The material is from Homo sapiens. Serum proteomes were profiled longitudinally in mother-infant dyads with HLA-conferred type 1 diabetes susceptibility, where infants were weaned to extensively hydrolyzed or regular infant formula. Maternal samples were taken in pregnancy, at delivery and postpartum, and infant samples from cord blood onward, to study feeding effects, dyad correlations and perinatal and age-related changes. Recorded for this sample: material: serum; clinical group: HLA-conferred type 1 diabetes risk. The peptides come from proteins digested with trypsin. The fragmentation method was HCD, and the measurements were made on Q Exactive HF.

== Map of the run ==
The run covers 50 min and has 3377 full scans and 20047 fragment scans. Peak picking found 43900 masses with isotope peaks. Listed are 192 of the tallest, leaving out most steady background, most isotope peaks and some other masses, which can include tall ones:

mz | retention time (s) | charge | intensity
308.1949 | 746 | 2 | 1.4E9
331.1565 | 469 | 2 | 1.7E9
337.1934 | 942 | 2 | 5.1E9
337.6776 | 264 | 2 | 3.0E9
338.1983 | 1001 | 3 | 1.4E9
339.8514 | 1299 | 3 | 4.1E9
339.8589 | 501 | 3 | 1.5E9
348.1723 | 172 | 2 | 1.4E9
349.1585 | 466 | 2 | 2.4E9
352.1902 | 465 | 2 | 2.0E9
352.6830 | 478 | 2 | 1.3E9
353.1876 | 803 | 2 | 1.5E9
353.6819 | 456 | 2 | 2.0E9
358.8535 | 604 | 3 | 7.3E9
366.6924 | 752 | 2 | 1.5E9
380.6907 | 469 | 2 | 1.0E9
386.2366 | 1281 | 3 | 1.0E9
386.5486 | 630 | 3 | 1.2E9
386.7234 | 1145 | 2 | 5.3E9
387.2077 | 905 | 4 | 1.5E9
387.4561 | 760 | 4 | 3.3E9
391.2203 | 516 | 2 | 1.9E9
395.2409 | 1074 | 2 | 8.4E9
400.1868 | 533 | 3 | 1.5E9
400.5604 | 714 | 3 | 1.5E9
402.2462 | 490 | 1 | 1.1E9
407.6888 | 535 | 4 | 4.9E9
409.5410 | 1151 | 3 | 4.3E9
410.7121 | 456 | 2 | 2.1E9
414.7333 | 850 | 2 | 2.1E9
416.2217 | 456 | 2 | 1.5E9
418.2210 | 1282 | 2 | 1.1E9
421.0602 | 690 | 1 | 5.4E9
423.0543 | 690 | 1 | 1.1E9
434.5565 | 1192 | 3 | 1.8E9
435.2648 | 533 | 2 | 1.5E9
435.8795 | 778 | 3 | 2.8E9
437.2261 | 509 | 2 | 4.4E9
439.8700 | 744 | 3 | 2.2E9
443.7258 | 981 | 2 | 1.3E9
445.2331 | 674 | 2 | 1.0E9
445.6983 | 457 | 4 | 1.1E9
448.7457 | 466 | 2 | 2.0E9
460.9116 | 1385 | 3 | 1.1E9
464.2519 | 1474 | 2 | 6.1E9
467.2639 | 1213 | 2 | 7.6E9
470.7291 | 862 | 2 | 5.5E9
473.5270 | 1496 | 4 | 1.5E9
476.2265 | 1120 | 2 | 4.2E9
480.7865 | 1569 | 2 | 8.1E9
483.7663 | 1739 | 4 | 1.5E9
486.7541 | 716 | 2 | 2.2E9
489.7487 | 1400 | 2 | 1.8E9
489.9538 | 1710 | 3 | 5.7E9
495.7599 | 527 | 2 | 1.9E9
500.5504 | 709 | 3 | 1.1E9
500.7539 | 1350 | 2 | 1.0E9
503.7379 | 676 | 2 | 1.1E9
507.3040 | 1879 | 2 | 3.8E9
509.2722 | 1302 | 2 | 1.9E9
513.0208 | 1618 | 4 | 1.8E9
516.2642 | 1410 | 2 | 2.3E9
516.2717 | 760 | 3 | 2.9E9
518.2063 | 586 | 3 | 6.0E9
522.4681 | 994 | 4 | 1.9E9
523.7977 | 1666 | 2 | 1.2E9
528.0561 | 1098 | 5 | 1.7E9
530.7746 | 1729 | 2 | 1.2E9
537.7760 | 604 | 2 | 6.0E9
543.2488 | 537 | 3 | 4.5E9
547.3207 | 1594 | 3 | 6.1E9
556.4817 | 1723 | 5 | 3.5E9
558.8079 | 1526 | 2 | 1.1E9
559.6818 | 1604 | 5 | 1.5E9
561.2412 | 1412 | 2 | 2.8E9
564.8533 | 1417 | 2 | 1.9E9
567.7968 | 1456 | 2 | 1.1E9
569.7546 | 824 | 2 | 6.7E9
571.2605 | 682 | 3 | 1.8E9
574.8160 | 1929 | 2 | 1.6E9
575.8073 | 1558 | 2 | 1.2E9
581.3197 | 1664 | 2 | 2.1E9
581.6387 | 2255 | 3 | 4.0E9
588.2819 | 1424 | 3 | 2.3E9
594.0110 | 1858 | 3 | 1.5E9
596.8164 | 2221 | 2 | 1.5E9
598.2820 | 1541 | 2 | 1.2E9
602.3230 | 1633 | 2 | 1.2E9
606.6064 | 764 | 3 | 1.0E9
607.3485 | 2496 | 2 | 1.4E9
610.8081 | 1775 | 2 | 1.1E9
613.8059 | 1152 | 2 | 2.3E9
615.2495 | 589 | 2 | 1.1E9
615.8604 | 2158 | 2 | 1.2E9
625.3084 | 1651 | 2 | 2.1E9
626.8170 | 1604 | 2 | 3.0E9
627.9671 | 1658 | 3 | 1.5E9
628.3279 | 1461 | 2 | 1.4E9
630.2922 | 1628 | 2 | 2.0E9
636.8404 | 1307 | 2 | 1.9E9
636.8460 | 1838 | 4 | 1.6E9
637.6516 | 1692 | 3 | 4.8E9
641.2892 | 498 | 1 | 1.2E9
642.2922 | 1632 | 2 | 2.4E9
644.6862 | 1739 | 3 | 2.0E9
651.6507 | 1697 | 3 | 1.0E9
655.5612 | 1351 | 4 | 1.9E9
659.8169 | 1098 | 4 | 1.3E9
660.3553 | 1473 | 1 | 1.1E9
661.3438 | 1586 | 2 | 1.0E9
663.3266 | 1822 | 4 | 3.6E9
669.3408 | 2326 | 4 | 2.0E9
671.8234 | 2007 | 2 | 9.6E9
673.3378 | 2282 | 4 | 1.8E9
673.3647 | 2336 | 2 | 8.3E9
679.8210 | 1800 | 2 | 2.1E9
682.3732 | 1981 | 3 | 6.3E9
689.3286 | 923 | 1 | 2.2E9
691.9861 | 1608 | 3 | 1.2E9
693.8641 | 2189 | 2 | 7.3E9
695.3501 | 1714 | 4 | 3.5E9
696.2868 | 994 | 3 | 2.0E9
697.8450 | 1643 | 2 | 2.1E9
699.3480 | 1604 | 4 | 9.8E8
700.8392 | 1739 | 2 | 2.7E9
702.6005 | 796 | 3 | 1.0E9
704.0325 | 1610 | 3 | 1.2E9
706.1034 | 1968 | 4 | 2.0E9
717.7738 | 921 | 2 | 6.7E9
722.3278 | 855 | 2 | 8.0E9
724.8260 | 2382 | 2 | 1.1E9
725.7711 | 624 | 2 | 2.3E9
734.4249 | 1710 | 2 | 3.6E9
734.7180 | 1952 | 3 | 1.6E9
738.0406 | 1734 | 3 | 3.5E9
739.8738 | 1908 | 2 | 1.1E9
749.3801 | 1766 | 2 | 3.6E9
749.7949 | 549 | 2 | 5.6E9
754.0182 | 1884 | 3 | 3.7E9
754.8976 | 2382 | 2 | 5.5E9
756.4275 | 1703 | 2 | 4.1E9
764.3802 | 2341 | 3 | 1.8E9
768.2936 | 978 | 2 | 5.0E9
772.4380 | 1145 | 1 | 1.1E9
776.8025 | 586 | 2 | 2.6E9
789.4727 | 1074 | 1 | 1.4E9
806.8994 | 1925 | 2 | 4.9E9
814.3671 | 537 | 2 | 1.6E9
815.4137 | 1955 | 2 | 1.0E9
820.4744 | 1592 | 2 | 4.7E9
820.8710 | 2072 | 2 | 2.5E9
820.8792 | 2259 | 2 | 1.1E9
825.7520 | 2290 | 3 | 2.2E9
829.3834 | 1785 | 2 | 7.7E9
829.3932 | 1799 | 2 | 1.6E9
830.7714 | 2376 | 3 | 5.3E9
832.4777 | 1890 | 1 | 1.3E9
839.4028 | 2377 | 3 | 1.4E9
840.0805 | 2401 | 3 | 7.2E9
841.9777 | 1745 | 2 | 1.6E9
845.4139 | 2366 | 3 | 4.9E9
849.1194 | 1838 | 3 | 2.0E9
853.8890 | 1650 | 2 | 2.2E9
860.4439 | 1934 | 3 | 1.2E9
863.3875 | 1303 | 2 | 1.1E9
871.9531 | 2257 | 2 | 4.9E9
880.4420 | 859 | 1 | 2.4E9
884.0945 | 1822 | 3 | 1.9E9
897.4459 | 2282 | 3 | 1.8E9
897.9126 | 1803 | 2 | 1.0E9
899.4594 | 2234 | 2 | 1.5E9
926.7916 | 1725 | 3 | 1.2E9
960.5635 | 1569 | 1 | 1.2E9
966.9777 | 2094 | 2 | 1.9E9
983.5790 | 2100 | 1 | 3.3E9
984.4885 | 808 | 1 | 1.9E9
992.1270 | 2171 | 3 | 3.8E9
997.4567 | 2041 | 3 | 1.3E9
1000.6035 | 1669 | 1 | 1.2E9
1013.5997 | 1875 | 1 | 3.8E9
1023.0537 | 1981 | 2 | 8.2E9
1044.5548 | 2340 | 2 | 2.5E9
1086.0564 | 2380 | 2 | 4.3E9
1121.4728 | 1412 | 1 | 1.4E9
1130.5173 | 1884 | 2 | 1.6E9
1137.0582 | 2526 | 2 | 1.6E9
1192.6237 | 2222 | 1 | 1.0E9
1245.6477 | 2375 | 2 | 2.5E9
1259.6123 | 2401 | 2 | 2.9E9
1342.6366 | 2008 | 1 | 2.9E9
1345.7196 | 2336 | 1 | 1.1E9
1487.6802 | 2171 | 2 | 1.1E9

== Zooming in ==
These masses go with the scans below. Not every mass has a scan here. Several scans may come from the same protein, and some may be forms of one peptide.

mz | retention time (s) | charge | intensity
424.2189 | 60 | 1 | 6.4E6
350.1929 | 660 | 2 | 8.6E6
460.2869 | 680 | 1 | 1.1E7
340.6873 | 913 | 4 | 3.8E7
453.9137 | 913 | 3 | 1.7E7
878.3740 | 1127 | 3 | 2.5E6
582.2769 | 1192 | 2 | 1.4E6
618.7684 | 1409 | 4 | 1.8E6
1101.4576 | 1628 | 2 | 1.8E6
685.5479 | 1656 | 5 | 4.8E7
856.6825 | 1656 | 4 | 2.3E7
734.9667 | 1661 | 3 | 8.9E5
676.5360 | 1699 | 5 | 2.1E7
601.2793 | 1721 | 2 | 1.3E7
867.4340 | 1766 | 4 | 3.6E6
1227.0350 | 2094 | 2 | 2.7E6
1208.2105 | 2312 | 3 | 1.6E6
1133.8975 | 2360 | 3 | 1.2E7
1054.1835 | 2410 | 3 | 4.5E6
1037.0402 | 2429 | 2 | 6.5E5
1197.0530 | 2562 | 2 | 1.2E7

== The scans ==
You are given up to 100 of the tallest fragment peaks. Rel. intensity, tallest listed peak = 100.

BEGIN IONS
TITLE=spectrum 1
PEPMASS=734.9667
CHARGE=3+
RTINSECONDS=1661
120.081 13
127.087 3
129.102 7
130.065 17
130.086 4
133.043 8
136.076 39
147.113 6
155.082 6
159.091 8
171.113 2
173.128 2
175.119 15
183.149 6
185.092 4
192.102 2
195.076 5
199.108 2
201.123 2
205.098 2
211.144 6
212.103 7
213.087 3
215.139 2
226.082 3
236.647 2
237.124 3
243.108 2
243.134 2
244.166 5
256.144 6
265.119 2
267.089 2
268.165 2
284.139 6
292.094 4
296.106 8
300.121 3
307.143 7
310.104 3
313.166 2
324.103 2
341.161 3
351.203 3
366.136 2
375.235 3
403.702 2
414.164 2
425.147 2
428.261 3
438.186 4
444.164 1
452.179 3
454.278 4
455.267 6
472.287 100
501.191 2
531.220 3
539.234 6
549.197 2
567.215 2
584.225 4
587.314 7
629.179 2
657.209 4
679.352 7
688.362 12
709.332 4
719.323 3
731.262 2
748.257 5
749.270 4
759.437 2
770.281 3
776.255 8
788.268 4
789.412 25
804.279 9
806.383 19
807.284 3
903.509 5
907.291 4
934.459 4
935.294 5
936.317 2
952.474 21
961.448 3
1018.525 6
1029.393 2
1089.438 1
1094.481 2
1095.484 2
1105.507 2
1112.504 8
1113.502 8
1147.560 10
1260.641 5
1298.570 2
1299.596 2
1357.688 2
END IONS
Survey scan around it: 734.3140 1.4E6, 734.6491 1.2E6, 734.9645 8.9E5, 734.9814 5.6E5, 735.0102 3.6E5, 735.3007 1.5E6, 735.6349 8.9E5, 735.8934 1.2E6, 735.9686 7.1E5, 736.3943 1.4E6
Proposed sequence: M[+15.9949]HSMN[-17.0265]GFMYGNQPGLTMC[+57.0215]K
How sure: 40%
Next best: MHSM[+15.9949]N[-17.0265]GFMYGNQPGLTMC[+57.0215]K (confidence 30%); another sequence or form (confidence 30%)
The doubt is over which residue is modified.
Assigned peaks under the best match:
  120.08 imm F
  129.10 y1-H2O
  130.09 y1-NH3
  133.04 imm C(cam)
  136.08 imm Y
  147.11 y1
  267.09 b2-H2O
  268.17 int(PGL)
  307.14 y2
  403.70 y7 2+
  438.19 y3
  539.23 y4
  657.21 b6
  709.33 y6
  804.28 b7
  806.38 y7
  934.46 y8
  1105.51 y10

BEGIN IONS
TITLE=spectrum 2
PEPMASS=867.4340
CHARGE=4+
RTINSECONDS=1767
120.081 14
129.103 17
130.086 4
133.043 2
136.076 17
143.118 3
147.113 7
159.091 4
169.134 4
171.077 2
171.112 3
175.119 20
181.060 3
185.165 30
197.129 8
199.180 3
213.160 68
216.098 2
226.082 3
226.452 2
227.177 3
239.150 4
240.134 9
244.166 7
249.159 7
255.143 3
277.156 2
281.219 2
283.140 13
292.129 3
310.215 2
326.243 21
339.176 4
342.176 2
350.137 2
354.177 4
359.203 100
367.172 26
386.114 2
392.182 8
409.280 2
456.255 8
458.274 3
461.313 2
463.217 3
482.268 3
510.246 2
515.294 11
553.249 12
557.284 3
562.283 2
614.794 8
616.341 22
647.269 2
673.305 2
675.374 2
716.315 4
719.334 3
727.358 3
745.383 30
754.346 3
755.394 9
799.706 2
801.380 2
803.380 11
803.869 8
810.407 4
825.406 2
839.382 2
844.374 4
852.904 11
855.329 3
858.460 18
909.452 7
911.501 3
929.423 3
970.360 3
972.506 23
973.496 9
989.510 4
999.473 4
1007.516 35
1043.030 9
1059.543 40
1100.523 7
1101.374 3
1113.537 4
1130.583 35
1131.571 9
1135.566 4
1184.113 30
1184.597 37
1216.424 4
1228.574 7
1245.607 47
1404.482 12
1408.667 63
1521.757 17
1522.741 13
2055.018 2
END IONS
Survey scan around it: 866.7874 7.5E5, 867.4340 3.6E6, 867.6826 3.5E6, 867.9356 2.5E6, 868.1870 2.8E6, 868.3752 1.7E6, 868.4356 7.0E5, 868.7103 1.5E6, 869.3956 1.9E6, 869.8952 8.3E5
Proposed sequence: [+43.0058]-SVHWYQQKPGQAPVLVVYDDSDRPSGIPER
How sure: 75%
Next best: another sequence or form (confidence 25%)
Assigned peaks:
  136.08 imm Y
  159.09 imm W
  175.12 y1
  277.16 y5-H2O 2+
  283.14 int(PGQ)
  339.18 a3
  354.18 int(PGQA)
  367.17 b3
  409.28 int(PVLV)
  456.26 y8 2+
  482.27 int(QQKP)
  553.25 b4
  557.28 y10 2+
  614.79 y11 2+
  716.32 b5
  727.36 b12 2+
  755.39 y7
  803.38 y14 2+
  825.41 b14 2+
  844.37 b6
  852.90 y15 2+
  909.45 y16 2+
  911.50 y8
  972.51 b17-NH3 2+
  1007.52 y18 2+
  1043.03 y19 2+
  1100.52 b8
  1135.57 y21 2+
  1184.11 y22 2+
  1228.57 y11

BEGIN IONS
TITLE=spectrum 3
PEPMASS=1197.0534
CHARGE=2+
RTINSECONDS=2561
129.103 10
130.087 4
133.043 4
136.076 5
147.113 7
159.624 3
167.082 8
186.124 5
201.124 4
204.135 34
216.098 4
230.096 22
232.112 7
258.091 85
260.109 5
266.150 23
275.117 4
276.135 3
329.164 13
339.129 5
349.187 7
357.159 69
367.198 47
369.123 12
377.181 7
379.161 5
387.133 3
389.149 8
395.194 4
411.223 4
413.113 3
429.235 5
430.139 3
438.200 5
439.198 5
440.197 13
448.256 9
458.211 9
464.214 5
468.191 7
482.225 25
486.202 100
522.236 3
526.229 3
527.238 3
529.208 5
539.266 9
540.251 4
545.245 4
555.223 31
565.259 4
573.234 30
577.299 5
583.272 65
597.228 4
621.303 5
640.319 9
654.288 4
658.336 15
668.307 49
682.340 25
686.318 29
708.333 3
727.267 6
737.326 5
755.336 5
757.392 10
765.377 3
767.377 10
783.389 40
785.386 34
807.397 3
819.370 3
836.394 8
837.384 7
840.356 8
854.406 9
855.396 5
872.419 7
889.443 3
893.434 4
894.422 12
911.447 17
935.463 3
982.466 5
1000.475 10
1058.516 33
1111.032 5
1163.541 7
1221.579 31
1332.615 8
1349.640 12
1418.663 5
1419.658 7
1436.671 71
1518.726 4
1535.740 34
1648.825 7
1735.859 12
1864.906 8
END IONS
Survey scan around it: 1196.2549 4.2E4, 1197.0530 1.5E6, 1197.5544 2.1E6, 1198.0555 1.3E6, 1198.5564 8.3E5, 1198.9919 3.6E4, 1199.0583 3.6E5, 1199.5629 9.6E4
Proposed sequence: [+43.0058]-EPC[+57.0215]VESLVSQYFQTVTDYGK
How sure: 70%
Next best: another sequence or form (confidence 30%)
Assigned peaks:
  129.10 y1-H2O
  130.09 y1-NH3
  133.04 imm C(cam)
  136.08 imm Y
  147.11 y1
  186.12 y2-H2O
  201.12 int(SL)
  204.14 y2
  216.10 int(SQ)
  230.10 int(PC[+57.0215]-CO)
  232.11 int(C[+57.0215]V-CO)
  258.09 int(PC[+57.0215])
  260.11 int(C[+57.0215]V)
  276.14 int(FQ)
  349.19 y3-H2O
  357.16 int(PC[+57.0215]V)
  367.20 y3
  377.18 int(FQT)
  379.16 int(SQY)
  389.15 int(C[+57.0215]VE)
  429.24 int(VESL)
  430.14 b3
  439.20 int(QYF)
  464.21 y4-H2O
  482.23 y4
  486.20 int(PC[+57.0215]VE)
  526.23 int(SQYF)
  529.21 b4
  565.26 y5-H2O
  573.23 int(PC[+57.0215]VES)
  583.27 y5
  682.34 y6
  686.32 int(PC[+57.0215]VESL)
  727.27 b6-H2O
  765.38 y7-H2O
  783.39 y7
  840.36 b7-H2O
  893.43 y8-H2O
  894.42 y8-NH3
  911.45 y8
  1058.52 y9
  1111.03 y19 2+
  1221.58 y10
  1332.62 y11-NH3
  1349.64 y11
  1418.66 y12-H2O
  1419.66 y12-H2O M+1
  1436.67 y12
  1518.73 y13-NH3
  1535.74 y13
  1648.83 y14
  1735.86 y15
  1864.91 y16

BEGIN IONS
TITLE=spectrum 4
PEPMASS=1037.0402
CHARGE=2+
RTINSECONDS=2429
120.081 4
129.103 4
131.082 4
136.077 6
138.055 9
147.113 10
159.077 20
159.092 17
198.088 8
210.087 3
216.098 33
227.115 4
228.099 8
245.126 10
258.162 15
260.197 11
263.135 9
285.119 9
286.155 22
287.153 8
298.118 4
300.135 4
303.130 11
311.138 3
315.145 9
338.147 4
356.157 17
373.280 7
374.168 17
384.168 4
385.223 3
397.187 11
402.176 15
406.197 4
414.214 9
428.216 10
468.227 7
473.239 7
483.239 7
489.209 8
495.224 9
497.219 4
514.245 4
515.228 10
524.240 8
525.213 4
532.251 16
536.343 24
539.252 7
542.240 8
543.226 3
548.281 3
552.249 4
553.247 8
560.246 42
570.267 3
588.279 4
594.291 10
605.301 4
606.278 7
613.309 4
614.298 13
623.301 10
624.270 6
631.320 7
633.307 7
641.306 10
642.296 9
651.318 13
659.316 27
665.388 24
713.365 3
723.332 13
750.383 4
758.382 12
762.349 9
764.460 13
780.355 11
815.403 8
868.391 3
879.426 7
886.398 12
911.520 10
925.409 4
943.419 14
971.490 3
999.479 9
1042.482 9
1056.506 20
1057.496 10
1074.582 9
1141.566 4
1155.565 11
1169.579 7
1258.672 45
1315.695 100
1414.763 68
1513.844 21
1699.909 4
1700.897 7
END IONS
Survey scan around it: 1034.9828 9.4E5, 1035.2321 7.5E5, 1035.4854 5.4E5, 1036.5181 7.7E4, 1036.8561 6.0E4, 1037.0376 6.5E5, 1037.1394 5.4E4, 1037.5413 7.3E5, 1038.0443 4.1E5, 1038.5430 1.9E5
Proposed sequence: ASSQWVVGPSYFVEYLIK
How sure: 99%
Next best: nothing close
Assigned peaks:
  120.08 imm F
  129.10 y1-H2O
  131.08 a2
  136.08 imm Y
  147.11 y1
  159.08 b2
  159.09 imm W
  198.09 int(SQ-H2O)
  216.10 int(SQ)
  228.10 b3-H2O
  258.16 int(WV-CO)
  260.20 y2
  285.12 int(SSQ-H2O)
  286.16 int(WV)
  287.15 int(QW-CO)
  303.13 int(SSQ)
  311.14 int(YF)
  315.15 int(QW)
  356.16 b4-H2O
  373.28 y3
  374.17 b4
  384.17 int(SQW-H2O)
  385.22 int(WVV)
  402.18 int(SQW)
  406.20 int(EYL)
  414.21 int(QWV)
  489.21 int(SSQW)
  495.22 int(PSYF)
  532.25 a5
  536.34 y4
  539.25 int(YFVE)
  542.24 b5-H2O
  543.23 b5-NH3
  560.25 b5
  594.29 int(PSYFV)
  631.32 a6
  641.31 b6-H2O
  642.30 b6-NH3
  659.32 b6
  665.39 y5
  723.33 int(PSYFVE)
  758.38 b7
  764.46 y6
  815.40 b8
  911.52 y7
  971.49 a10
  999.48 b10
  1074.58 y8
  1258.67 y10
  1315.70 y11
  1414.76 y12
  1513.84 y13
  1699.91 y14

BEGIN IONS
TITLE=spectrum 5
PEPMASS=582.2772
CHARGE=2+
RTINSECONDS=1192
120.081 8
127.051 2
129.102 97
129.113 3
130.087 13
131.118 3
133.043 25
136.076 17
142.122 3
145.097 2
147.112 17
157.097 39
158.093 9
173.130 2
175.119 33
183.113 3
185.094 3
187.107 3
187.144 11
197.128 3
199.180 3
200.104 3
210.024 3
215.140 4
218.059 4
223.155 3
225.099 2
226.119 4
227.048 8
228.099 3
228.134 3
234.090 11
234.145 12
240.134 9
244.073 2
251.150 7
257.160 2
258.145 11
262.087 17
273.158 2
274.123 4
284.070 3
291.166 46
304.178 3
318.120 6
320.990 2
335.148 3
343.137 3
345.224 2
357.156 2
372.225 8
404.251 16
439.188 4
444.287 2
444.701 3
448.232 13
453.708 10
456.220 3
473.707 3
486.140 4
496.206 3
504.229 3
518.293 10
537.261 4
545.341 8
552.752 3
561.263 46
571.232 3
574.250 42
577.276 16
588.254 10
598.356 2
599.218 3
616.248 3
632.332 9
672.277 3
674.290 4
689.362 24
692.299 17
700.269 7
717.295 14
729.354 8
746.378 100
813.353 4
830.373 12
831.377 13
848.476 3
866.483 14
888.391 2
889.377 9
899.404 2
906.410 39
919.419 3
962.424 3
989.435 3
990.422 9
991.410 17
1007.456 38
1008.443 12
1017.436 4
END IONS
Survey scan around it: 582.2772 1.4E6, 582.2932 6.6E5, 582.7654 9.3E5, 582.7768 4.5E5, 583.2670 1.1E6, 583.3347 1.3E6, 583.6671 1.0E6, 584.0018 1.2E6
Proposed sequence: [+43.0058]-ITC[+57.0215]GGNNIGSK
How sure: 85%
Next best: another sequence or form (confidence 15%)
Assigned peaks:
  129.10 a1
  130.09 y1-NH3
  133.04 imm C(cam)
  147.11 y1
  157.10 b1
  218.06 int(C[+57.0215]G)
  228.13 int(NI)
  234.09 int(TC[+57.0215]-CO)
  234.15 y2
  240.13 b2-H2O
  244.07 int(TC[+57.0215]-H2O)
  258.15 b2
  262.09 int(TC[+57.0215])
  273.16 y3-H2O
  291.17 y3
  343.14 int(GGNN)
  404.25 y4
  444.70 y9-H2O 2+
  453.71 y9 2+
  504.23 y10 2+
  518.29 y5
  632.33 y6
  689.36 y7
  729.35 y8-NH3
  746.38 y8
  888.39 y9-H2O
  889.38 y9-NH3
  906.41 y9
  989.44 y10-H2O
  990.42 y10-NH3
  1007.46 y10
  1017.44 b10

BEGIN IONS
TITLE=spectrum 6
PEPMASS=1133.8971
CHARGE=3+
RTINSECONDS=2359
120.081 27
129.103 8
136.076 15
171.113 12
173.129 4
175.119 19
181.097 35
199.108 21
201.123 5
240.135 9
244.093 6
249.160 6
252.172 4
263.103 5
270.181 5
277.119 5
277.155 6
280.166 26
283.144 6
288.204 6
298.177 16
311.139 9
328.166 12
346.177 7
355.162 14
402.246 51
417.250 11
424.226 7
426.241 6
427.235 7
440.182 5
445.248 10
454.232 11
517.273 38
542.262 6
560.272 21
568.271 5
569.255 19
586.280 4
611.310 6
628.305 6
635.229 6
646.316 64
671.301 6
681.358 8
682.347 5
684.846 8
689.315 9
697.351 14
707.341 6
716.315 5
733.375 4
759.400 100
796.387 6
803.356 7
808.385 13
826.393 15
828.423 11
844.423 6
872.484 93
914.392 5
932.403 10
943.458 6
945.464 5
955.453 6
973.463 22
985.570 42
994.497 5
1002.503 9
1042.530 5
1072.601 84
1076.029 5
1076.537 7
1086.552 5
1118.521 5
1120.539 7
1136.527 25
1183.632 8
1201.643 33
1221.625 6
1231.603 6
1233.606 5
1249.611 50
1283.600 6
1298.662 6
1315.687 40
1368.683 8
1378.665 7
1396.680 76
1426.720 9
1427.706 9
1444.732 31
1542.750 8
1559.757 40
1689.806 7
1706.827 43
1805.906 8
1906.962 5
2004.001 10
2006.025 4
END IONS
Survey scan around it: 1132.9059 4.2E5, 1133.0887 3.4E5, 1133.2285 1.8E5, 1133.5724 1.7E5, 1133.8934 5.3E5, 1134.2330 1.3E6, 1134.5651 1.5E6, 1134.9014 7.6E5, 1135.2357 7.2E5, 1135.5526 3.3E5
Proposed sequence: [-17.0265]-QKDVDKEFYLFPTVFDENESLLLEDNIR
How sure: 99%
Next best: nothing close
Assigned peaks:
  120.08 imm F
  136.08 imm Y
  171.11 int(PT-CO)
  173.13 int(TV-CO)
  175.12 y1
  181.10 int(PT-H2O)
  199.11 int(PT)
  201.12 int(TV)
  240.14 b2
  244.09 int(EN)
  249.16 int(YL-CO)
  263.10 int(FD)
  277.12 int(EF)
  277.16 int(YL)
  280.17 int(PTV-H2O)
  283.14 int(FY-CO)
  288.20 y2
  298.18 int(PTV)
  311.14 int(FY)
  328.17 int(FPT-H2O)
  346.18 int(FPT)
  355.16 b3
  402.25 y3
  424.23 int(FYL)
  440.18 int(EFY)
  445.25 int(FPTV)
  454.23 b4
  517.27 y4
  560.27 int(PTVFD)
  569.26 b5
  628.31 y5-H2O
  646.32 y5
  689.32 int(PTVFDE)
  697.35 b6
  759.40 y6
  808.39 b7-H2O
  826.39 b7
  872.48 y7
  945.46 y16-NH3 2+
  955.45 b8-H2O
  973.46 b8
  985.57 y8
  1002.50 y17 2+
  1072.60 y9
  1076.03 y18 2+
  1076.54 y18 2+ M+1
  1118.52 b9-H2O
  1136.53 b9
  1183.63 y10-H2O
  1201.64 y10
  1231.60 b10-H2O
  1249.61 b10
  1298.66 y11-NH3
  1315.69 y11
  1368.68 b23-H2O 2+
  1378.67 b11-H2O
  1396.68 b11
  1426.72 y12-H2O
  1427.71 y12-NH3
  1444.73 y12
  1559.76 y13
  1689.81 y14-NH3
  1706.83 y14
  1805.91 y15
  2004.00 y17

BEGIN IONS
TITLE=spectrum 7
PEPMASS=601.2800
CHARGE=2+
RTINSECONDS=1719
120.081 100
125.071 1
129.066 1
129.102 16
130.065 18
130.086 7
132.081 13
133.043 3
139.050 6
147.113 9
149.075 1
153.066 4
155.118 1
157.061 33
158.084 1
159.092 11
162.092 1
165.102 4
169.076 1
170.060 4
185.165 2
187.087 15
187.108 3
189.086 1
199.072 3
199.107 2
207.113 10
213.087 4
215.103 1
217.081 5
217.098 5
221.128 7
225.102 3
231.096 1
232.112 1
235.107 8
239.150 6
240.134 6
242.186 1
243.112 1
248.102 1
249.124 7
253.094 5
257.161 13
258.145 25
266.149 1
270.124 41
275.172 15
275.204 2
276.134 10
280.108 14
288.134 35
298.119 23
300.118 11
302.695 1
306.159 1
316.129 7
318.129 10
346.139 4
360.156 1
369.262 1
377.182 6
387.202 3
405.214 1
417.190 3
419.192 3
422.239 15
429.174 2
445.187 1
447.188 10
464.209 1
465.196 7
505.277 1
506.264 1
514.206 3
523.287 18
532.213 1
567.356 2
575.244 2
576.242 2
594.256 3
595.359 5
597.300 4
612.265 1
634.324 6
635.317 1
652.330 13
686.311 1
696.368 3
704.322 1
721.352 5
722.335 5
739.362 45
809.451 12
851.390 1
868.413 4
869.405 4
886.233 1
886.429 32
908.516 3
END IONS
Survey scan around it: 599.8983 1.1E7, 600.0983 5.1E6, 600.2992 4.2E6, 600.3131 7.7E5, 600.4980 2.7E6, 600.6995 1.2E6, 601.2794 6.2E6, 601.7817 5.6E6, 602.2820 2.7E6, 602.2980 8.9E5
Proposed sequence: EWFSETFQK
How sure: 99%
Next best: nothing close
Assigned peaks:
  120.08 imm F
  129.10 y1-H2O
  130.09 y1-NH3
  147.11 y1
  159.09 imm W
  189.09 int(SE-CO)
  199.07 int(SE-H2O)
  207.11 int(FS-CO)
  213.09 int(ET-H2O)
  217.08 int(SE)
  217.10 int(FS-H2O)
  221.13 int(TF-CO)
  231.10 int(ET)
  235.11 int(FS)
  249.12 int(TF)
  257.16 y2-H2O
  258.15 y2-NH3
  275.17 y2
  276.13 int(FQ)
  288.13 a2
  298.12 b2-H2O
  300.12 int(SET-H2O)
  316.13 b2
  318.13 int(SET)
  377.18 int(TFQ)
  405.21 y3-NH3
  422.24 y3
  445.19 b3-H2O
  465.20 int(FSET)
  505.28 y4-H2O
  506.26 y4-NH3
  523.29 y4
  532.21 b4-H2O
  634.32 y5-H2O
  652.33 y5
  721.35 y6-H2O
  722.34 y6-NH3
  739.36 y6
  868.41 y7-H2O
  869.41 y7-NH3
  886.43 y7

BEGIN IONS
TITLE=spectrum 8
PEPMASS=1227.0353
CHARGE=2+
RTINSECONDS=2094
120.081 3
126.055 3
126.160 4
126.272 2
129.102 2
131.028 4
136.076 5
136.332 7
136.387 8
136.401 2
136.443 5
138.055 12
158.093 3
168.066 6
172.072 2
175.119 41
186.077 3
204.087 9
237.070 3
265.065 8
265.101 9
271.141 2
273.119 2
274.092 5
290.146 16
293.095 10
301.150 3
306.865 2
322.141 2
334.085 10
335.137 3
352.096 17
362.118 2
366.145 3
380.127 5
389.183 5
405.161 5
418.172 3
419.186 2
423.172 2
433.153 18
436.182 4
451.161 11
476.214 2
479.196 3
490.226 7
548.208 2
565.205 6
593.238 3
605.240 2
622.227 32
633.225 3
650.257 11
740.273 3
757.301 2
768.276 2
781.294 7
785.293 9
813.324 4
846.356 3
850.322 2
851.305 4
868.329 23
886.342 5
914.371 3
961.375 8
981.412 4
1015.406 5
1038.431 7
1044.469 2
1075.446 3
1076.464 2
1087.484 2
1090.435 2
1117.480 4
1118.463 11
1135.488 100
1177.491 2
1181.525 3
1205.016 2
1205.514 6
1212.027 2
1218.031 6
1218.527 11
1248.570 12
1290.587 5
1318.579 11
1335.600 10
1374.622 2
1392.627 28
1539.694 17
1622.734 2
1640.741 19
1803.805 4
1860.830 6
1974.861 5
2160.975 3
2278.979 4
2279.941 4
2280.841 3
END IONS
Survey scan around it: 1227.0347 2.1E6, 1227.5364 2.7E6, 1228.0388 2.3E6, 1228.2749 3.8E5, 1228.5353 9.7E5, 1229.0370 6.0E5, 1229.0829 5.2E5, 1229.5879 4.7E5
Proposed sequence: M[+15.9949]YS[-18.0106]VNGYTFGSLPGLSMC[+57.0215]AEDR
How sure: 50%
Next best: another sequence or form (confidence 50%)
Assigned peaks:
  120.08 imm F
  136.08 imm Y
  158.09 y1-NH3
  172.07 int(NG)
  175.12 y1
  271.14 int(VNG)
  273.12 y2-NH3
  290.15 y2
  293.10 b2-H2O
  322.14 int(GYT)
  335.14 int(NGY)
  362.12 b3-H2O
  380.13 b3
  389.18 int(GLSM)
  419.19 y3
  436.18 int(NGYT)
  479.20 b4
  490.23 y4
  593.24 b5
  650.26 b6
  781.29 y6
  813.32 b7
  850.32 y7-H2O
  851.31 y7-NH3
  868.33 y7
  914.37 b8
  981.41 y8
  1038.43 y9
  1117.48 y10-H2O
  1118.46 b10
  1135.49 y10
  1218.03 precursor-H2O 2+
  1218.53 precursor-NH3 2+
  1248.57 y11
  1290.59 a12
  1318.58 b12
  1335.60 y12
  1374.62 y13-H2O
  1392.63 y13
  1539.69 y14
  1622.73 y15-H2O
  1640.74 y15
  1803.81 b17
  1860.83 y17
  1974.86 y18

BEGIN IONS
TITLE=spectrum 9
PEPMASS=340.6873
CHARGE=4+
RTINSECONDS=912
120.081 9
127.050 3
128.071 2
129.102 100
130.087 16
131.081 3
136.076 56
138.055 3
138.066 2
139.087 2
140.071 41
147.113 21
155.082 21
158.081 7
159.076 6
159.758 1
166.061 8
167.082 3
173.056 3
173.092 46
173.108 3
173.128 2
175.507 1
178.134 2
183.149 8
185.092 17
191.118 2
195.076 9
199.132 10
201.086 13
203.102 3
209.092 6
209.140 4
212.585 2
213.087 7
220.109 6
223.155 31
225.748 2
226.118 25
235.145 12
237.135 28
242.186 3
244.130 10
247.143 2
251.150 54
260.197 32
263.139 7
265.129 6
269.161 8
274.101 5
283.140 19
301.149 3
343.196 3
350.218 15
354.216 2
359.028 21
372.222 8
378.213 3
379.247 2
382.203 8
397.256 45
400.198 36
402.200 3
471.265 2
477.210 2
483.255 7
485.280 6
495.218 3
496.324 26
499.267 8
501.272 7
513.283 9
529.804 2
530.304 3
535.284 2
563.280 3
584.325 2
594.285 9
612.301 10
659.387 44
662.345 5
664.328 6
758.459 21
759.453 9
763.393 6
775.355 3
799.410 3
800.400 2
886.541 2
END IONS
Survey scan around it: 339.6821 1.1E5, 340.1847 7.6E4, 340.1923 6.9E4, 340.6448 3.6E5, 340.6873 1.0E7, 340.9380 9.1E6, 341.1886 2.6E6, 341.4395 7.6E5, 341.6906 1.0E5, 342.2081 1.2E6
Proposed sequence: AETGDKVYVHLK
How sure: 99%
Next best: nothing close
Assigned peaks:
  129.10 y1-H2O
  130.09 y1-NH3
  136.08 imm Y
  147.11 y1
  173.09 a2
  199.13 y3 2+
  201.09 b2
  242.19 y2-H2O
  260.20 y2
  274.10 int(TGD)
  301.15 int(GDK)
  343.20 int(DKV)
  350.22 int(VHL)
  379.25 y3-H2O
  397.26 y3
  400.20 int(YVH)
  402.20 int(TGDK)
  496.32 y4
  499.27 int(VYVH)
  513.28 int(YVHL)
  529.80 y9 2+
  659.39 y5
  758.46 y6

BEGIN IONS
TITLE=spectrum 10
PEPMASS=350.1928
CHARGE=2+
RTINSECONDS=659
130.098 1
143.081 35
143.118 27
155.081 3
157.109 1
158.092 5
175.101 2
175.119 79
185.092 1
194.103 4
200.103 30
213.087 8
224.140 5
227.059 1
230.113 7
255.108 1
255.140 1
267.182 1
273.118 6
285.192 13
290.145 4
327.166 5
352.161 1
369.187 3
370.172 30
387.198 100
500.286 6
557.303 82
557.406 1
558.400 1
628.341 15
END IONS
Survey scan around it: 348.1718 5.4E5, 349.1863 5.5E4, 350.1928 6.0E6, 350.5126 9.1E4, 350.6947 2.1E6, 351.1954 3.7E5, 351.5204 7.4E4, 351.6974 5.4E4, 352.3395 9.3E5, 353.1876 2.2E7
Proposed sequence: AATTPT[-18.0106]R
How sure: 40%
Next best: AATT[-18.0106]PTR (confidence 30%); AAT[-18.0106]TPTR (confidence 20%)
The doubt is over which residue is modified.
Assigned peaks under the best match:
  143.08 b2
  157.11 y1-H2O
  158.09 y1-NH3
  175.12 y1
  327.17 b4-H2O
  557.30 y5
  628.34 y6

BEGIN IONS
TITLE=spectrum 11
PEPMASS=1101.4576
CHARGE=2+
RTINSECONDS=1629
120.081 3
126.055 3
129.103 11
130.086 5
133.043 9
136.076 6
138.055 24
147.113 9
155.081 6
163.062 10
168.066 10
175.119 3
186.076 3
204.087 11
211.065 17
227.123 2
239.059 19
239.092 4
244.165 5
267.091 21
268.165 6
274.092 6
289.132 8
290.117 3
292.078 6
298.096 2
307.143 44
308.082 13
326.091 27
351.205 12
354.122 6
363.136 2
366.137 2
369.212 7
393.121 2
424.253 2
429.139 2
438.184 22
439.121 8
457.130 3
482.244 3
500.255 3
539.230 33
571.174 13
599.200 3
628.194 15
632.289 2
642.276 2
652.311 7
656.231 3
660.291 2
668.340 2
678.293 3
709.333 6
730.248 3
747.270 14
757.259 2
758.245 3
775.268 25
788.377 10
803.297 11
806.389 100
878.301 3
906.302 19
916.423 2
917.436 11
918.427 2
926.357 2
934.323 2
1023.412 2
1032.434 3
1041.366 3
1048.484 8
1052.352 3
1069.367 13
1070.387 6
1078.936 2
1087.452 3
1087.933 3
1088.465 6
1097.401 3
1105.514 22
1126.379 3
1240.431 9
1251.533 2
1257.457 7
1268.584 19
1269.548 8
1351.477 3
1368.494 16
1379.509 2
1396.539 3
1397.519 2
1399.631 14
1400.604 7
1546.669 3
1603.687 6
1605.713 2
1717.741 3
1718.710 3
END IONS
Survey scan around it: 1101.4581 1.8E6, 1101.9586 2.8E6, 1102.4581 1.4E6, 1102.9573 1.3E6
Proposed sequence: M[+15.9949]HS[-18.0106]MNGFMYGNQPGLTMC[+57.0215]K
How sure: 50%
Next best: another sequence or form (confidence 50%)
Assigned peaks:
  120.08 imm F
  129.10 y1-H2O
  130.09 y1-NH3
  133.04 imm C(cam)
  136.08 imm Y
  147.11 y1
  155.08 int(PG)
  267.09 b2-H2O
  268.17 int(PGL)
  289.13 y2-H2O
  290.12 y2-NH3
  292.08 int(MC[+57.0215])
  307.14 y2
  354.12 b3
  369.21 int(PGLT)
  438.18 y3
  500.26 int(PGLTM)
  539.23 y4
  599.20 b5
  652.31 y5
  656.23 b6
  709.33 y6
  788.38 y7-H2O
  803.30 b7
  806.39 y7
  916.42 y8-H2O
  917.44 y8-NH3
  934.32 b8
  1048.48 y9
  1088.47 y10-NH3
  1097.40 b9
  1105.51 y10
  1251.53 y11-NH3
  1268.58 y11
  1379.51 b12-NH3
  1396.54 b12
  1399.63 y12
  1546.67 y13
  1603.69 y14
  1717.74 y15

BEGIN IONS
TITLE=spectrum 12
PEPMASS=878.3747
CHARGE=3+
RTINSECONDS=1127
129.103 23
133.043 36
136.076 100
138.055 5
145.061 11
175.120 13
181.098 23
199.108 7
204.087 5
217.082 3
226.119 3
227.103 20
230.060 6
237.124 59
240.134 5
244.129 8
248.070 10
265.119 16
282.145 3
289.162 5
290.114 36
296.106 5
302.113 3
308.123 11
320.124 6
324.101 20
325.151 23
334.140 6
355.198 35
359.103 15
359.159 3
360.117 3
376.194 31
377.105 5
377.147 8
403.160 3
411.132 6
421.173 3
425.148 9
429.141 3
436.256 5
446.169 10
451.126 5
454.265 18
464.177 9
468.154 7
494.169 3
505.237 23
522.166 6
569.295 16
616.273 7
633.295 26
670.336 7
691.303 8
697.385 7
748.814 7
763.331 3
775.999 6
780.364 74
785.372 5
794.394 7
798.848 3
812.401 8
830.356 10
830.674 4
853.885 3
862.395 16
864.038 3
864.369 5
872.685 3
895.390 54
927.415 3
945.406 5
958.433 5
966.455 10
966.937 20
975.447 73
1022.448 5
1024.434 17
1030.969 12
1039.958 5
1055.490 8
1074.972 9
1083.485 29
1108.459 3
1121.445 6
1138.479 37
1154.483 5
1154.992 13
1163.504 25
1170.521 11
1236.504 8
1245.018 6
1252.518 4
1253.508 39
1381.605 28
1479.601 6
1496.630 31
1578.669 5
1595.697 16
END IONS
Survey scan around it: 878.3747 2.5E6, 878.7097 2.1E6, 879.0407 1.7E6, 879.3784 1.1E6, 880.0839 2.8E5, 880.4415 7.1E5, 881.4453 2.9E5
Proposed sequence: [+43.0058]-TYC[+57.0215]SEPEKVDKDNEDFQESNR
How sure: 90%
Next best: nothing close
Assigned peaks:
  133.04 imm C(cam)
  136.08 imm Y
  145.06 b1
  175.12 y1
  199.11 int(EP-CO)
  217.08 int(SE)
  227.10 int(EP)
  230.06 int(C[+57.0215]S-H2O)
  244.13 int(DK)
  248.07 int(C[+57.0215]S)
  289.16 y2
  290.11 b2-H2O
  296.11 int(YC[+57.0215]-CO)
  308.12 b2
  324.10 int(YC[+57.0215])
  355.20 int(PEK)
  359.16 int(DKD)
  376.19 y3
  411.13 int(YC[+57.0215]S)
  454.27 int(PEKV)
  468.15 b3
  505.24 y4
  569.30 int(PEKVD)
  616.27 y5-NH3
  633.30 y5
  691.30 y11 2+
  697.39 int(PEKVDK)
  748.81 y12 2+
  763.33 y6-NH3
  776.00 y19 3+
  780.36 y6
  830.36 y20 3+
  853.89 y14-NH3 2+
  862.40 y14 2+
  895.39 y7
  966.94 y16-NH3 2+
  975.45 y16 2+
  1024.43 y8
  1030.97 y17-H2O 2+
  1039.96 y17 2+
  1074.97 y18-NH3 2+
  1083.49 y18 2+
  1121.45 y9-NH3
  1138.48 y9
  1154.48 y19-H2O 2+
  1154.99 y19-NH3 2+
  1163.50 y19 2+
  1252.52 b10
  1253.51 y10
  1381.61 y11
  1479.60 y12-NH3
  1496.63 y12
  1578.67 y13-NH3
  1595.70 y13

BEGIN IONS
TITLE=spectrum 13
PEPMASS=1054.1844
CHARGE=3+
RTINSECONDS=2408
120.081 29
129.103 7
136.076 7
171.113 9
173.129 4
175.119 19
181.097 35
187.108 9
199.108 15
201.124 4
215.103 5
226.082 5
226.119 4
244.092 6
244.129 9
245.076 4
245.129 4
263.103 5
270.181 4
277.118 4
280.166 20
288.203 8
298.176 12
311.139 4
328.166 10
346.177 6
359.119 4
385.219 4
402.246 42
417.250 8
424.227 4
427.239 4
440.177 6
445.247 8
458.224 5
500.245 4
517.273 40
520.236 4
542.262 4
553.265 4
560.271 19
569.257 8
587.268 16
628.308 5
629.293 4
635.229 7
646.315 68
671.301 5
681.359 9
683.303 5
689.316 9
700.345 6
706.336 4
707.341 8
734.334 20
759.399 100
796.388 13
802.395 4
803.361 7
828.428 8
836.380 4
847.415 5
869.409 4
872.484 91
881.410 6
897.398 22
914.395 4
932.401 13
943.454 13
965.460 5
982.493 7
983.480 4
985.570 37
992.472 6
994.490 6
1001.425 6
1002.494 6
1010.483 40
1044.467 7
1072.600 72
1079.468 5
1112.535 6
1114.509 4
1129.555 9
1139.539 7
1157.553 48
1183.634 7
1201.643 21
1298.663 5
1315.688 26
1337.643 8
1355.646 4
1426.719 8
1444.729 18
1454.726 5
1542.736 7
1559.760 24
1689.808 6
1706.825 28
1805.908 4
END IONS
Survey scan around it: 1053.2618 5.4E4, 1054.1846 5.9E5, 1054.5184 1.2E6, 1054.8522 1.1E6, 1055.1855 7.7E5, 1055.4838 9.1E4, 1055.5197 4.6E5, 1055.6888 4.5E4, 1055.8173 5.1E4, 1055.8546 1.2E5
Against scan 6, this peptide measures about 239.14 Da lighter. Shared peaks include that scan's y9, y10, y11, y12, y13, y14, y15 and y17 2+. Moved by the same mass: that scan's b6 to 458.22 (b4 here), b7 to 587.27 (b5 here), b8 to 734.33 (b6 here), b9 to 897.40 (b7 here), b10 to 1010.48 (b8 here).
Proposed sequence: DVDKEFYLFPTVFDENESLLLEDNIR
How sure: 99%
Next best: nothing close
Assigned peaks:
  120.08 imm F
  136.08 imm Y
  171.11 int(PT-CO)
  173.13 int(TV-CO)
  175.12 y1
  181.10 int(PT-H2O)
  187.11 a2
  199.11 int(PT)
  201.12 int(TV)
  215.10 b2
  226.08 int(EN-H2O)
  244.09 int(EN)
  244.13 int(DK)
  245.08 int(DE)
  245.13 int(FP)
  263.10 int(FD)
  277.12 int(EF)
  280.17 int(PTV-H2O)
  288.20 y2
  298.18 int(PTV)
  311.14 int(FY)
  328.17 int(FPT-H2O)
  346.18 int(FPT)
  359.12 int(DEN)
  385.22 y3-NH3
  402.25 y3
  445.25 int(FPTV)
  458.22 b4
  500.25 y4-NH3
  517.27 y4
  520.24 int(DKEF)
  553.27 int(EFYL)
  560.27 int(PTVFD)
  569.26 b5-H2O
  587.27 b5
  628.31 y5-H2O
  629.29 y5-NH3
  646.32 y5
  689.32 int(PTVFDE)
  734.33 b6
  759.40 y6
  869.41 a7
  872.48 y7
  897.40 b7
  982.49 a8
  985.57 y8
  992.47 b8-H2O
  1002.49 y17 2+
  1010.48 b8
  1072.60 y9
  1129.56 a9
  1139.54 b9-H2O
  1157.55 b9
  1183.63 y10-H2O
  1201.64 y10
  1298.66 y11-NH3
  1315.69 y11
  1337.64 b11-H2O
  1355.65 b11
  1426.72 y12-H2O
  1444.73 y12
  1454.73 b12
  1542.74 y13-NH3
  1559.76 y13
  1689.81 y14-NH3
  1706.83 y14
  1805.91 y15

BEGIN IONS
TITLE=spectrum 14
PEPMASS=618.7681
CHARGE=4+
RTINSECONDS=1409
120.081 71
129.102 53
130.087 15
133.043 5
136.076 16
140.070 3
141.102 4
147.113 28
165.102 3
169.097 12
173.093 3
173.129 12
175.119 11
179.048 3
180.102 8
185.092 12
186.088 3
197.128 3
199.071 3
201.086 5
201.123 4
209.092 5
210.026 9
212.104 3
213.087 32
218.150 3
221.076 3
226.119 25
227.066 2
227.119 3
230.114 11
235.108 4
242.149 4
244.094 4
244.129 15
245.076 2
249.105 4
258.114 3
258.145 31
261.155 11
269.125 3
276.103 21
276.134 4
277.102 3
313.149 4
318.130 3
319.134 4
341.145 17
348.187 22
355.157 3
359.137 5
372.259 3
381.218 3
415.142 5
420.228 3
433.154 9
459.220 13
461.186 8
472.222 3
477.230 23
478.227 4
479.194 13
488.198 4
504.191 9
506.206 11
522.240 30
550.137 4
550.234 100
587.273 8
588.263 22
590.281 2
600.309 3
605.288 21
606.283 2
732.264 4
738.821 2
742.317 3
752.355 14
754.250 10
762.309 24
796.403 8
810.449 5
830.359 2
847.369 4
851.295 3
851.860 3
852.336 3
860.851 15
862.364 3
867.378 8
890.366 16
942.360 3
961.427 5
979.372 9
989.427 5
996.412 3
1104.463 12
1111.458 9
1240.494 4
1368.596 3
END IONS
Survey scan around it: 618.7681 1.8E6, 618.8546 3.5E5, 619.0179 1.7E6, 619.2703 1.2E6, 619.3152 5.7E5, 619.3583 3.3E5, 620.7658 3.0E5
Proposed sequence: M[+15.9949]FT[-18.0106]TAPDQVDKEDEDFQESNK
How sure: 35%
Next best: M[+15.9949]FTT[-18.0106]APDQVDKEDEDFQESNK (confidence 35%); M[+15.9949]FTTAPD[-18.0106]QVDKEDEDFQESNK (confidence 15%); another sequence or form (confidence 15%)
The doubt is over which residue is modified.
Assigned peaks under the best match:
  120.08 imm F
  129.10 y1-H2O
  130.09 y1-NH3
  141.10 int(AP-CO)
  147.11 y1
  169.10 int(AP)
  173.09 int(TA)
  185.09 int(T[-18.0106]T)
  213.09 int(PD)
  227.07 int(ED-H2O)
  230.11 y4-H2O 2+
  244.09 int(DQ)
  244.13 y2-NH3
  245.08 int(ED)
  258.15 int(KE)
  261.16 y2
  276.13 int(FQ)
  277.10 b2-H2O
  341.15 int(PDQ)
  348.19 y3
  459.22 y4-H2O
  461.19 b4-H2O
  477.23 y4
  479.19 b4
  488.20 int(DKED)
  522.24 a5
  550.23 b5
  587.27 y5-H2O
  588.26 y5-NH3
  605.29 y5
  738.82 b13 2+
  742.32 y12 2+
  752.36 y6
  762.31 b7
  847.37 y14-NH3 2+
  851.86 b15-H2O 2+
  852.34 b15-NH3 2+
  860.85 b15 2+
  867.38 y7
  890.37 b8
  989.43 b9
  996.41 y8
  1104.46 b10
  1111.46 y9
  1240.49 y10
  1368.60 y11

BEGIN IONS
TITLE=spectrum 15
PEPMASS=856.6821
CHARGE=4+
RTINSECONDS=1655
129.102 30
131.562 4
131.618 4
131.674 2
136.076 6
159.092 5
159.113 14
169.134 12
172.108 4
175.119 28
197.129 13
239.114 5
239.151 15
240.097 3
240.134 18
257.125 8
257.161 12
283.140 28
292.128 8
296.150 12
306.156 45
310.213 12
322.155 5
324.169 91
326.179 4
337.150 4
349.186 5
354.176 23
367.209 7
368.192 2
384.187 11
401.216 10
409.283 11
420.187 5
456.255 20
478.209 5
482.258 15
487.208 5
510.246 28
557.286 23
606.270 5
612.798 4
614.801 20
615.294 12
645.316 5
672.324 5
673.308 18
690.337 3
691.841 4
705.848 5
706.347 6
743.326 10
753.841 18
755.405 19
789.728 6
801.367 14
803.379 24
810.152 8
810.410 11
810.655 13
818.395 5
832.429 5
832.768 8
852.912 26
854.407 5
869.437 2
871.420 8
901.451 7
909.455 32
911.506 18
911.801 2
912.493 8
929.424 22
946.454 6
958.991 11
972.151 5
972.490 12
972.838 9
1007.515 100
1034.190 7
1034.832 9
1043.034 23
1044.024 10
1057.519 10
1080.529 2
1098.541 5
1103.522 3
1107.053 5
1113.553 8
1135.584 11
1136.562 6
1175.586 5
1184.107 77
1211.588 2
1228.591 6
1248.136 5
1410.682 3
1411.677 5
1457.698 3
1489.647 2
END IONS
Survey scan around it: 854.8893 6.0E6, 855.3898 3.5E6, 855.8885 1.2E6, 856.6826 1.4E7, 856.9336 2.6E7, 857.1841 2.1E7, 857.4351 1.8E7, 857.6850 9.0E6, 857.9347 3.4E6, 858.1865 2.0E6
Proposed sequence: SVHWYQQKPGQAPVLVVYDDSDRPSGIPER
How sure: 99%
Next best: nothing close
Assigned peaks:
  136.08 imm Y
  159.09 imm W
  159.11 a2
  169.13 int(PV-CO)
  175.12 y1
  197.13 int(PV)
  257.13 int(QQ)
  257.16 int(QK)
  283.14 int(PGQ)
  292.13 int(YQ)
  306.16 b3-H2O
  310.21 int(PVL)
  324.17 b3
  354.18 int(PGQA)
  384.19 y3-NH3
  401.22 y3
  409.28 int(PVLV)
  420.19 int(YQQ)
  456.26 y8 2+
  478.21 int(WYQ)
  487.21 int(HWY)
  510.25 b4
  557.29 y10 2+
  606.27 int(WYQQ)
  614.80 y11 2+
  645.32 a5
  673.31 b5
  705.85 b12 2+
  706.35 b12 2+ M+1
  753.84 y13 2+
  755.41 y7
  789.73 y22 3+
  801.37 b6
  803.38 y14 2+
  810.15 y28 4+
  810.41 y28 4+ M+1
  810.66 y28 4+ M+2
  832.43 y23 3+
  832.77 y23 3+ M+1
  852.91 y15 2+
  909.46 y16 2+
  911.51 y8
  929.42 b7
  958.99 y17 2+
  972.15 y26 3+
  972.49 y26 3+ M+1
  1007.52 y18 2+
  1034.19 y27 3+
  1043.03 y19 2+
  1057.52 b8
  1098.54 y20-NH3 2+
  1107.05 y20 2+
  1113.55 y10
  1135.58 y21 2+
  1136.56 b9-H2O
  1175.59 y22-NH3 2+
  1184.11 y22 2+
  1211.59 b10
  1228.59 y11
  1248.14 y23 2+
  1410.68 b12
  1489.65 y13-NH3

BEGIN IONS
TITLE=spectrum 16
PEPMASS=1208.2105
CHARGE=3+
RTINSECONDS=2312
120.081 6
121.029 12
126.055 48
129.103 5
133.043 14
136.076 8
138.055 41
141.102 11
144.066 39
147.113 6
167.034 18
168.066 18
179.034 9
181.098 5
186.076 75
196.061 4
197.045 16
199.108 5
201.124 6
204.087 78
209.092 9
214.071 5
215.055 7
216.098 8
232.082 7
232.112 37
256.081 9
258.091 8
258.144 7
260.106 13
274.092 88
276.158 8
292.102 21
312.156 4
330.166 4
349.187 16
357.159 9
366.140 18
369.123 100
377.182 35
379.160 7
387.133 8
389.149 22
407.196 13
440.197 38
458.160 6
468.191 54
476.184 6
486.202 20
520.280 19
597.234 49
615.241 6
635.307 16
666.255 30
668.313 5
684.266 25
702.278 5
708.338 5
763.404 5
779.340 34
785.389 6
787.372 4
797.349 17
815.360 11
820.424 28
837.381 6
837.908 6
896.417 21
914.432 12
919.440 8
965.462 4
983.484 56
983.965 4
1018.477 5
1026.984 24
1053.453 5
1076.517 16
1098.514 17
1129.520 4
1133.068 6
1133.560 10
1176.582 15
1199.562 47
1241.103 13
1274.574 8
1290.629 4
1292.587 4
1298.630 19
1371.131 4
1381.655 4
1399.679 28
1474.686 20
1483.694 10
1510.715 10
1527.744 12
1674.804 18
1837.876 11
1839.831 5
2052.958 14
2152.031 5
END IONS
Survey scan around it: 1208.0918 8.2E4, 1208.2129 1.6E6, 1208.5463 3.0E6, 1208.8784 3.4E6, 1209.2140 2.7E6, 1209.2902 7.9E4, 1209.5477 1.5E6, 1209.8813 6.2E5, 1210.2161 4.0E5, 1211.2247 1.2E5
Proposed sequence: EPC[+57.0215]VESLVSQYFQTVTDYGKDLMEK with O-linked sugar of composition HexNAc1Hex1NeuAc1 (+656.228 Da) (unlocalised)
How sure: 90%
Next best: nothing close
Assigned peaks:
  120.08 imm F
  129.10 y1-H2O
  133.04 imm C(cam)
  136.08 imm Y
  138.06 oxonium HexNAc fragment
  144.07 oxonium HexNAc fragment
  147.11 y1
  168.07 oxonium HexNAc-2H2O
  186.08 oxonium HexNAc-H2O
  199.11 a2
  201.12 int(SL)
  204.09 oxonium HexNAc
  209.09 b2-H2O
  216.10 int(SQ)
  232.11 int(C[+57.0215]V-CO)
  258.09 int(PC[+57.0215])
  258.14 y2-H2O
  260.11 int(C[+57.0215]V)
  274.09 oxonium NeuAc-H2O
  276.16 y2
  292.10 oxonium NeuAc
  312.16 int(ESL-H2O)
  330.17 int(ESL)
  349.19 int(YGK)
  357.16 int(PC[+57.0215]V)
  366.14 oxonium HexHexNAc
  369.12 b3-H2O
  377.18 int(FQT)
  379.16 int(SQY)
  387.13 b3
  389.15 int(C[+57.0215]VE)
  407.20 y3
  468.19 b4-H2O
  476.18 int(C[+57.0215]VES)
  486.20 b4
  520.28 y4
  597.23 b5-H2O
  615.24 b5
  635.31 y5
  684.27 b6-H2O
  702.28 b6
  763.40 y6
  787.37 a7
  797.35 b7-H2O
  815.36 b7
  820.42 y7
  837.91 y14 2+
  896.42 b8-H2O
  914.43 b8
  919.44 y15 2+
  983.48 y8
  1018.48 y17-NH3 2+
  1026.98 y17 2+
  1076.52 y18 2+
  1098.51 y9
  1129.52 b10
  1133.07 y19 2+
  1176.58 y20 2+
  1199.56 y10
  1241.10 y21 2+
  1274.57 b11-H2O
  1290.63 y22 2+
  1292.59 b11
  1298.63 y11
  1381.66 y12-H2O
  1399.68 y12
  1483.69 Y0 2+
  1510.72 y13-NH3
  1527.74 y13
  1674.80 y14
  1837.88 y15
  2052.96 y17
  2152.03 y18

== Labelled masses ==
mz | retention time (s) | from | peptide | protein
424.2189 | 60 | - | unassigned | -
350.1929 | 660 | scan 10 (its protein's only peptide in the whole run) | AATTPT[-18.0106]R (site uncertain) | NOLC1 (rests on one peptide)
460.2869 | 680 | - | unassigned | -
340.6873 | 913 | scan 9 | AETGDKVYVHLK | CP
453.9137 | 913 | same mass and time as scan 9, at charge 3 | AETGDKVYVHLK | CP
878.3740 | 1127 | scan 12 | [+43.0058]-TYC[+57.0215]SEPEKVDKDNEDFQESNR | CP
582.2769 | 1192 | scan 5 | [+43.0058]-ITC[+57.0215]GGNNIGSK | IGLV3-9 (or a close relative)
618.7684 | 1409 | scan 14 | M[+15.9949]FT[-18.0106]TAPDQVDKEDEDFQESNK (site uncertain) | CP
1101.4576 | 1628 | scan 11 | M[+15.9949]HS[-18.0106]MNGFMYGNQPGLTMC[+57.0215]K (only a guess) | CP, if the peptide is right
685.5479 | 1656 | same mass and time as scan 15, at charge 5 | SVHWYQQKPGQAPVLVVYDDSDRPSGIPER | IGLV3-21
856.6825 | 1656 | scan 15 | SVHWYQQKPGQAPVLVVYDDSDRPSGIPER | IGLV3-21
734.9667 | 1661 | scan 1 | M[+15.9949]HSMN[-17.0265]GFMYGNQPGLTMC[+57.0215]K (only a guess) | CP, if the peptide is right
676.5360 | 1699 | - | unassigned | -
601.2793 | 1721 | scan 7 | EWFSETFQK | APOC1
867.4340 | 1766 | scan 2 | [+43.0058]-SVHWYQQKPGQAPVLVVYDDSDRPSGIPER (uncertain) | IGLV3-21, if the peptide is right
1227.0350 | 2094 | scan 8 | M[+15.9949]YS[-18.0106]VNGYTFGSLPGLSMC[+57.0215]AEDR (only a guess) | CP, if the peptide is right
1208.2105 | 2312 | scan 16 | EPC[+57.0215]VESLVSQYFQTVTDYGKDLMEK plus O-linked sugar of composition HexNAc1Hex1NeuAc1 (+656.228 Da), site not determined | APOA2
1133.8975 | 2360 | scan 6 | [-17.0265]-QKDVDKEFYLFPTVFDENESLLLEDNIR | CP
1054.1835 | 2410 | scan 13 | DVDKEFYLFPTVFDENESLLLEDNIR | CP
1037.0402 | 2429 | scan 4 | ASSQWVVGPSYFVEYLIK | FETUB
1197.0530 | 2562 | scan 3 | [+43.0058]-EPC[+57.0215]VESLVSQYFQTVTDYGK (uncertain) | APOA2, if the peptide is right

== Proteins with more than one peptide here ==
- Scans 6, 9, 12, 13 and 14: 5 peptides of Ceruloplasmin (CP, P00450). These scans cover residues 99-110, 238-258 and 571-619 of its 1065 residues. Scans 1, 8 and 11 may belong here too.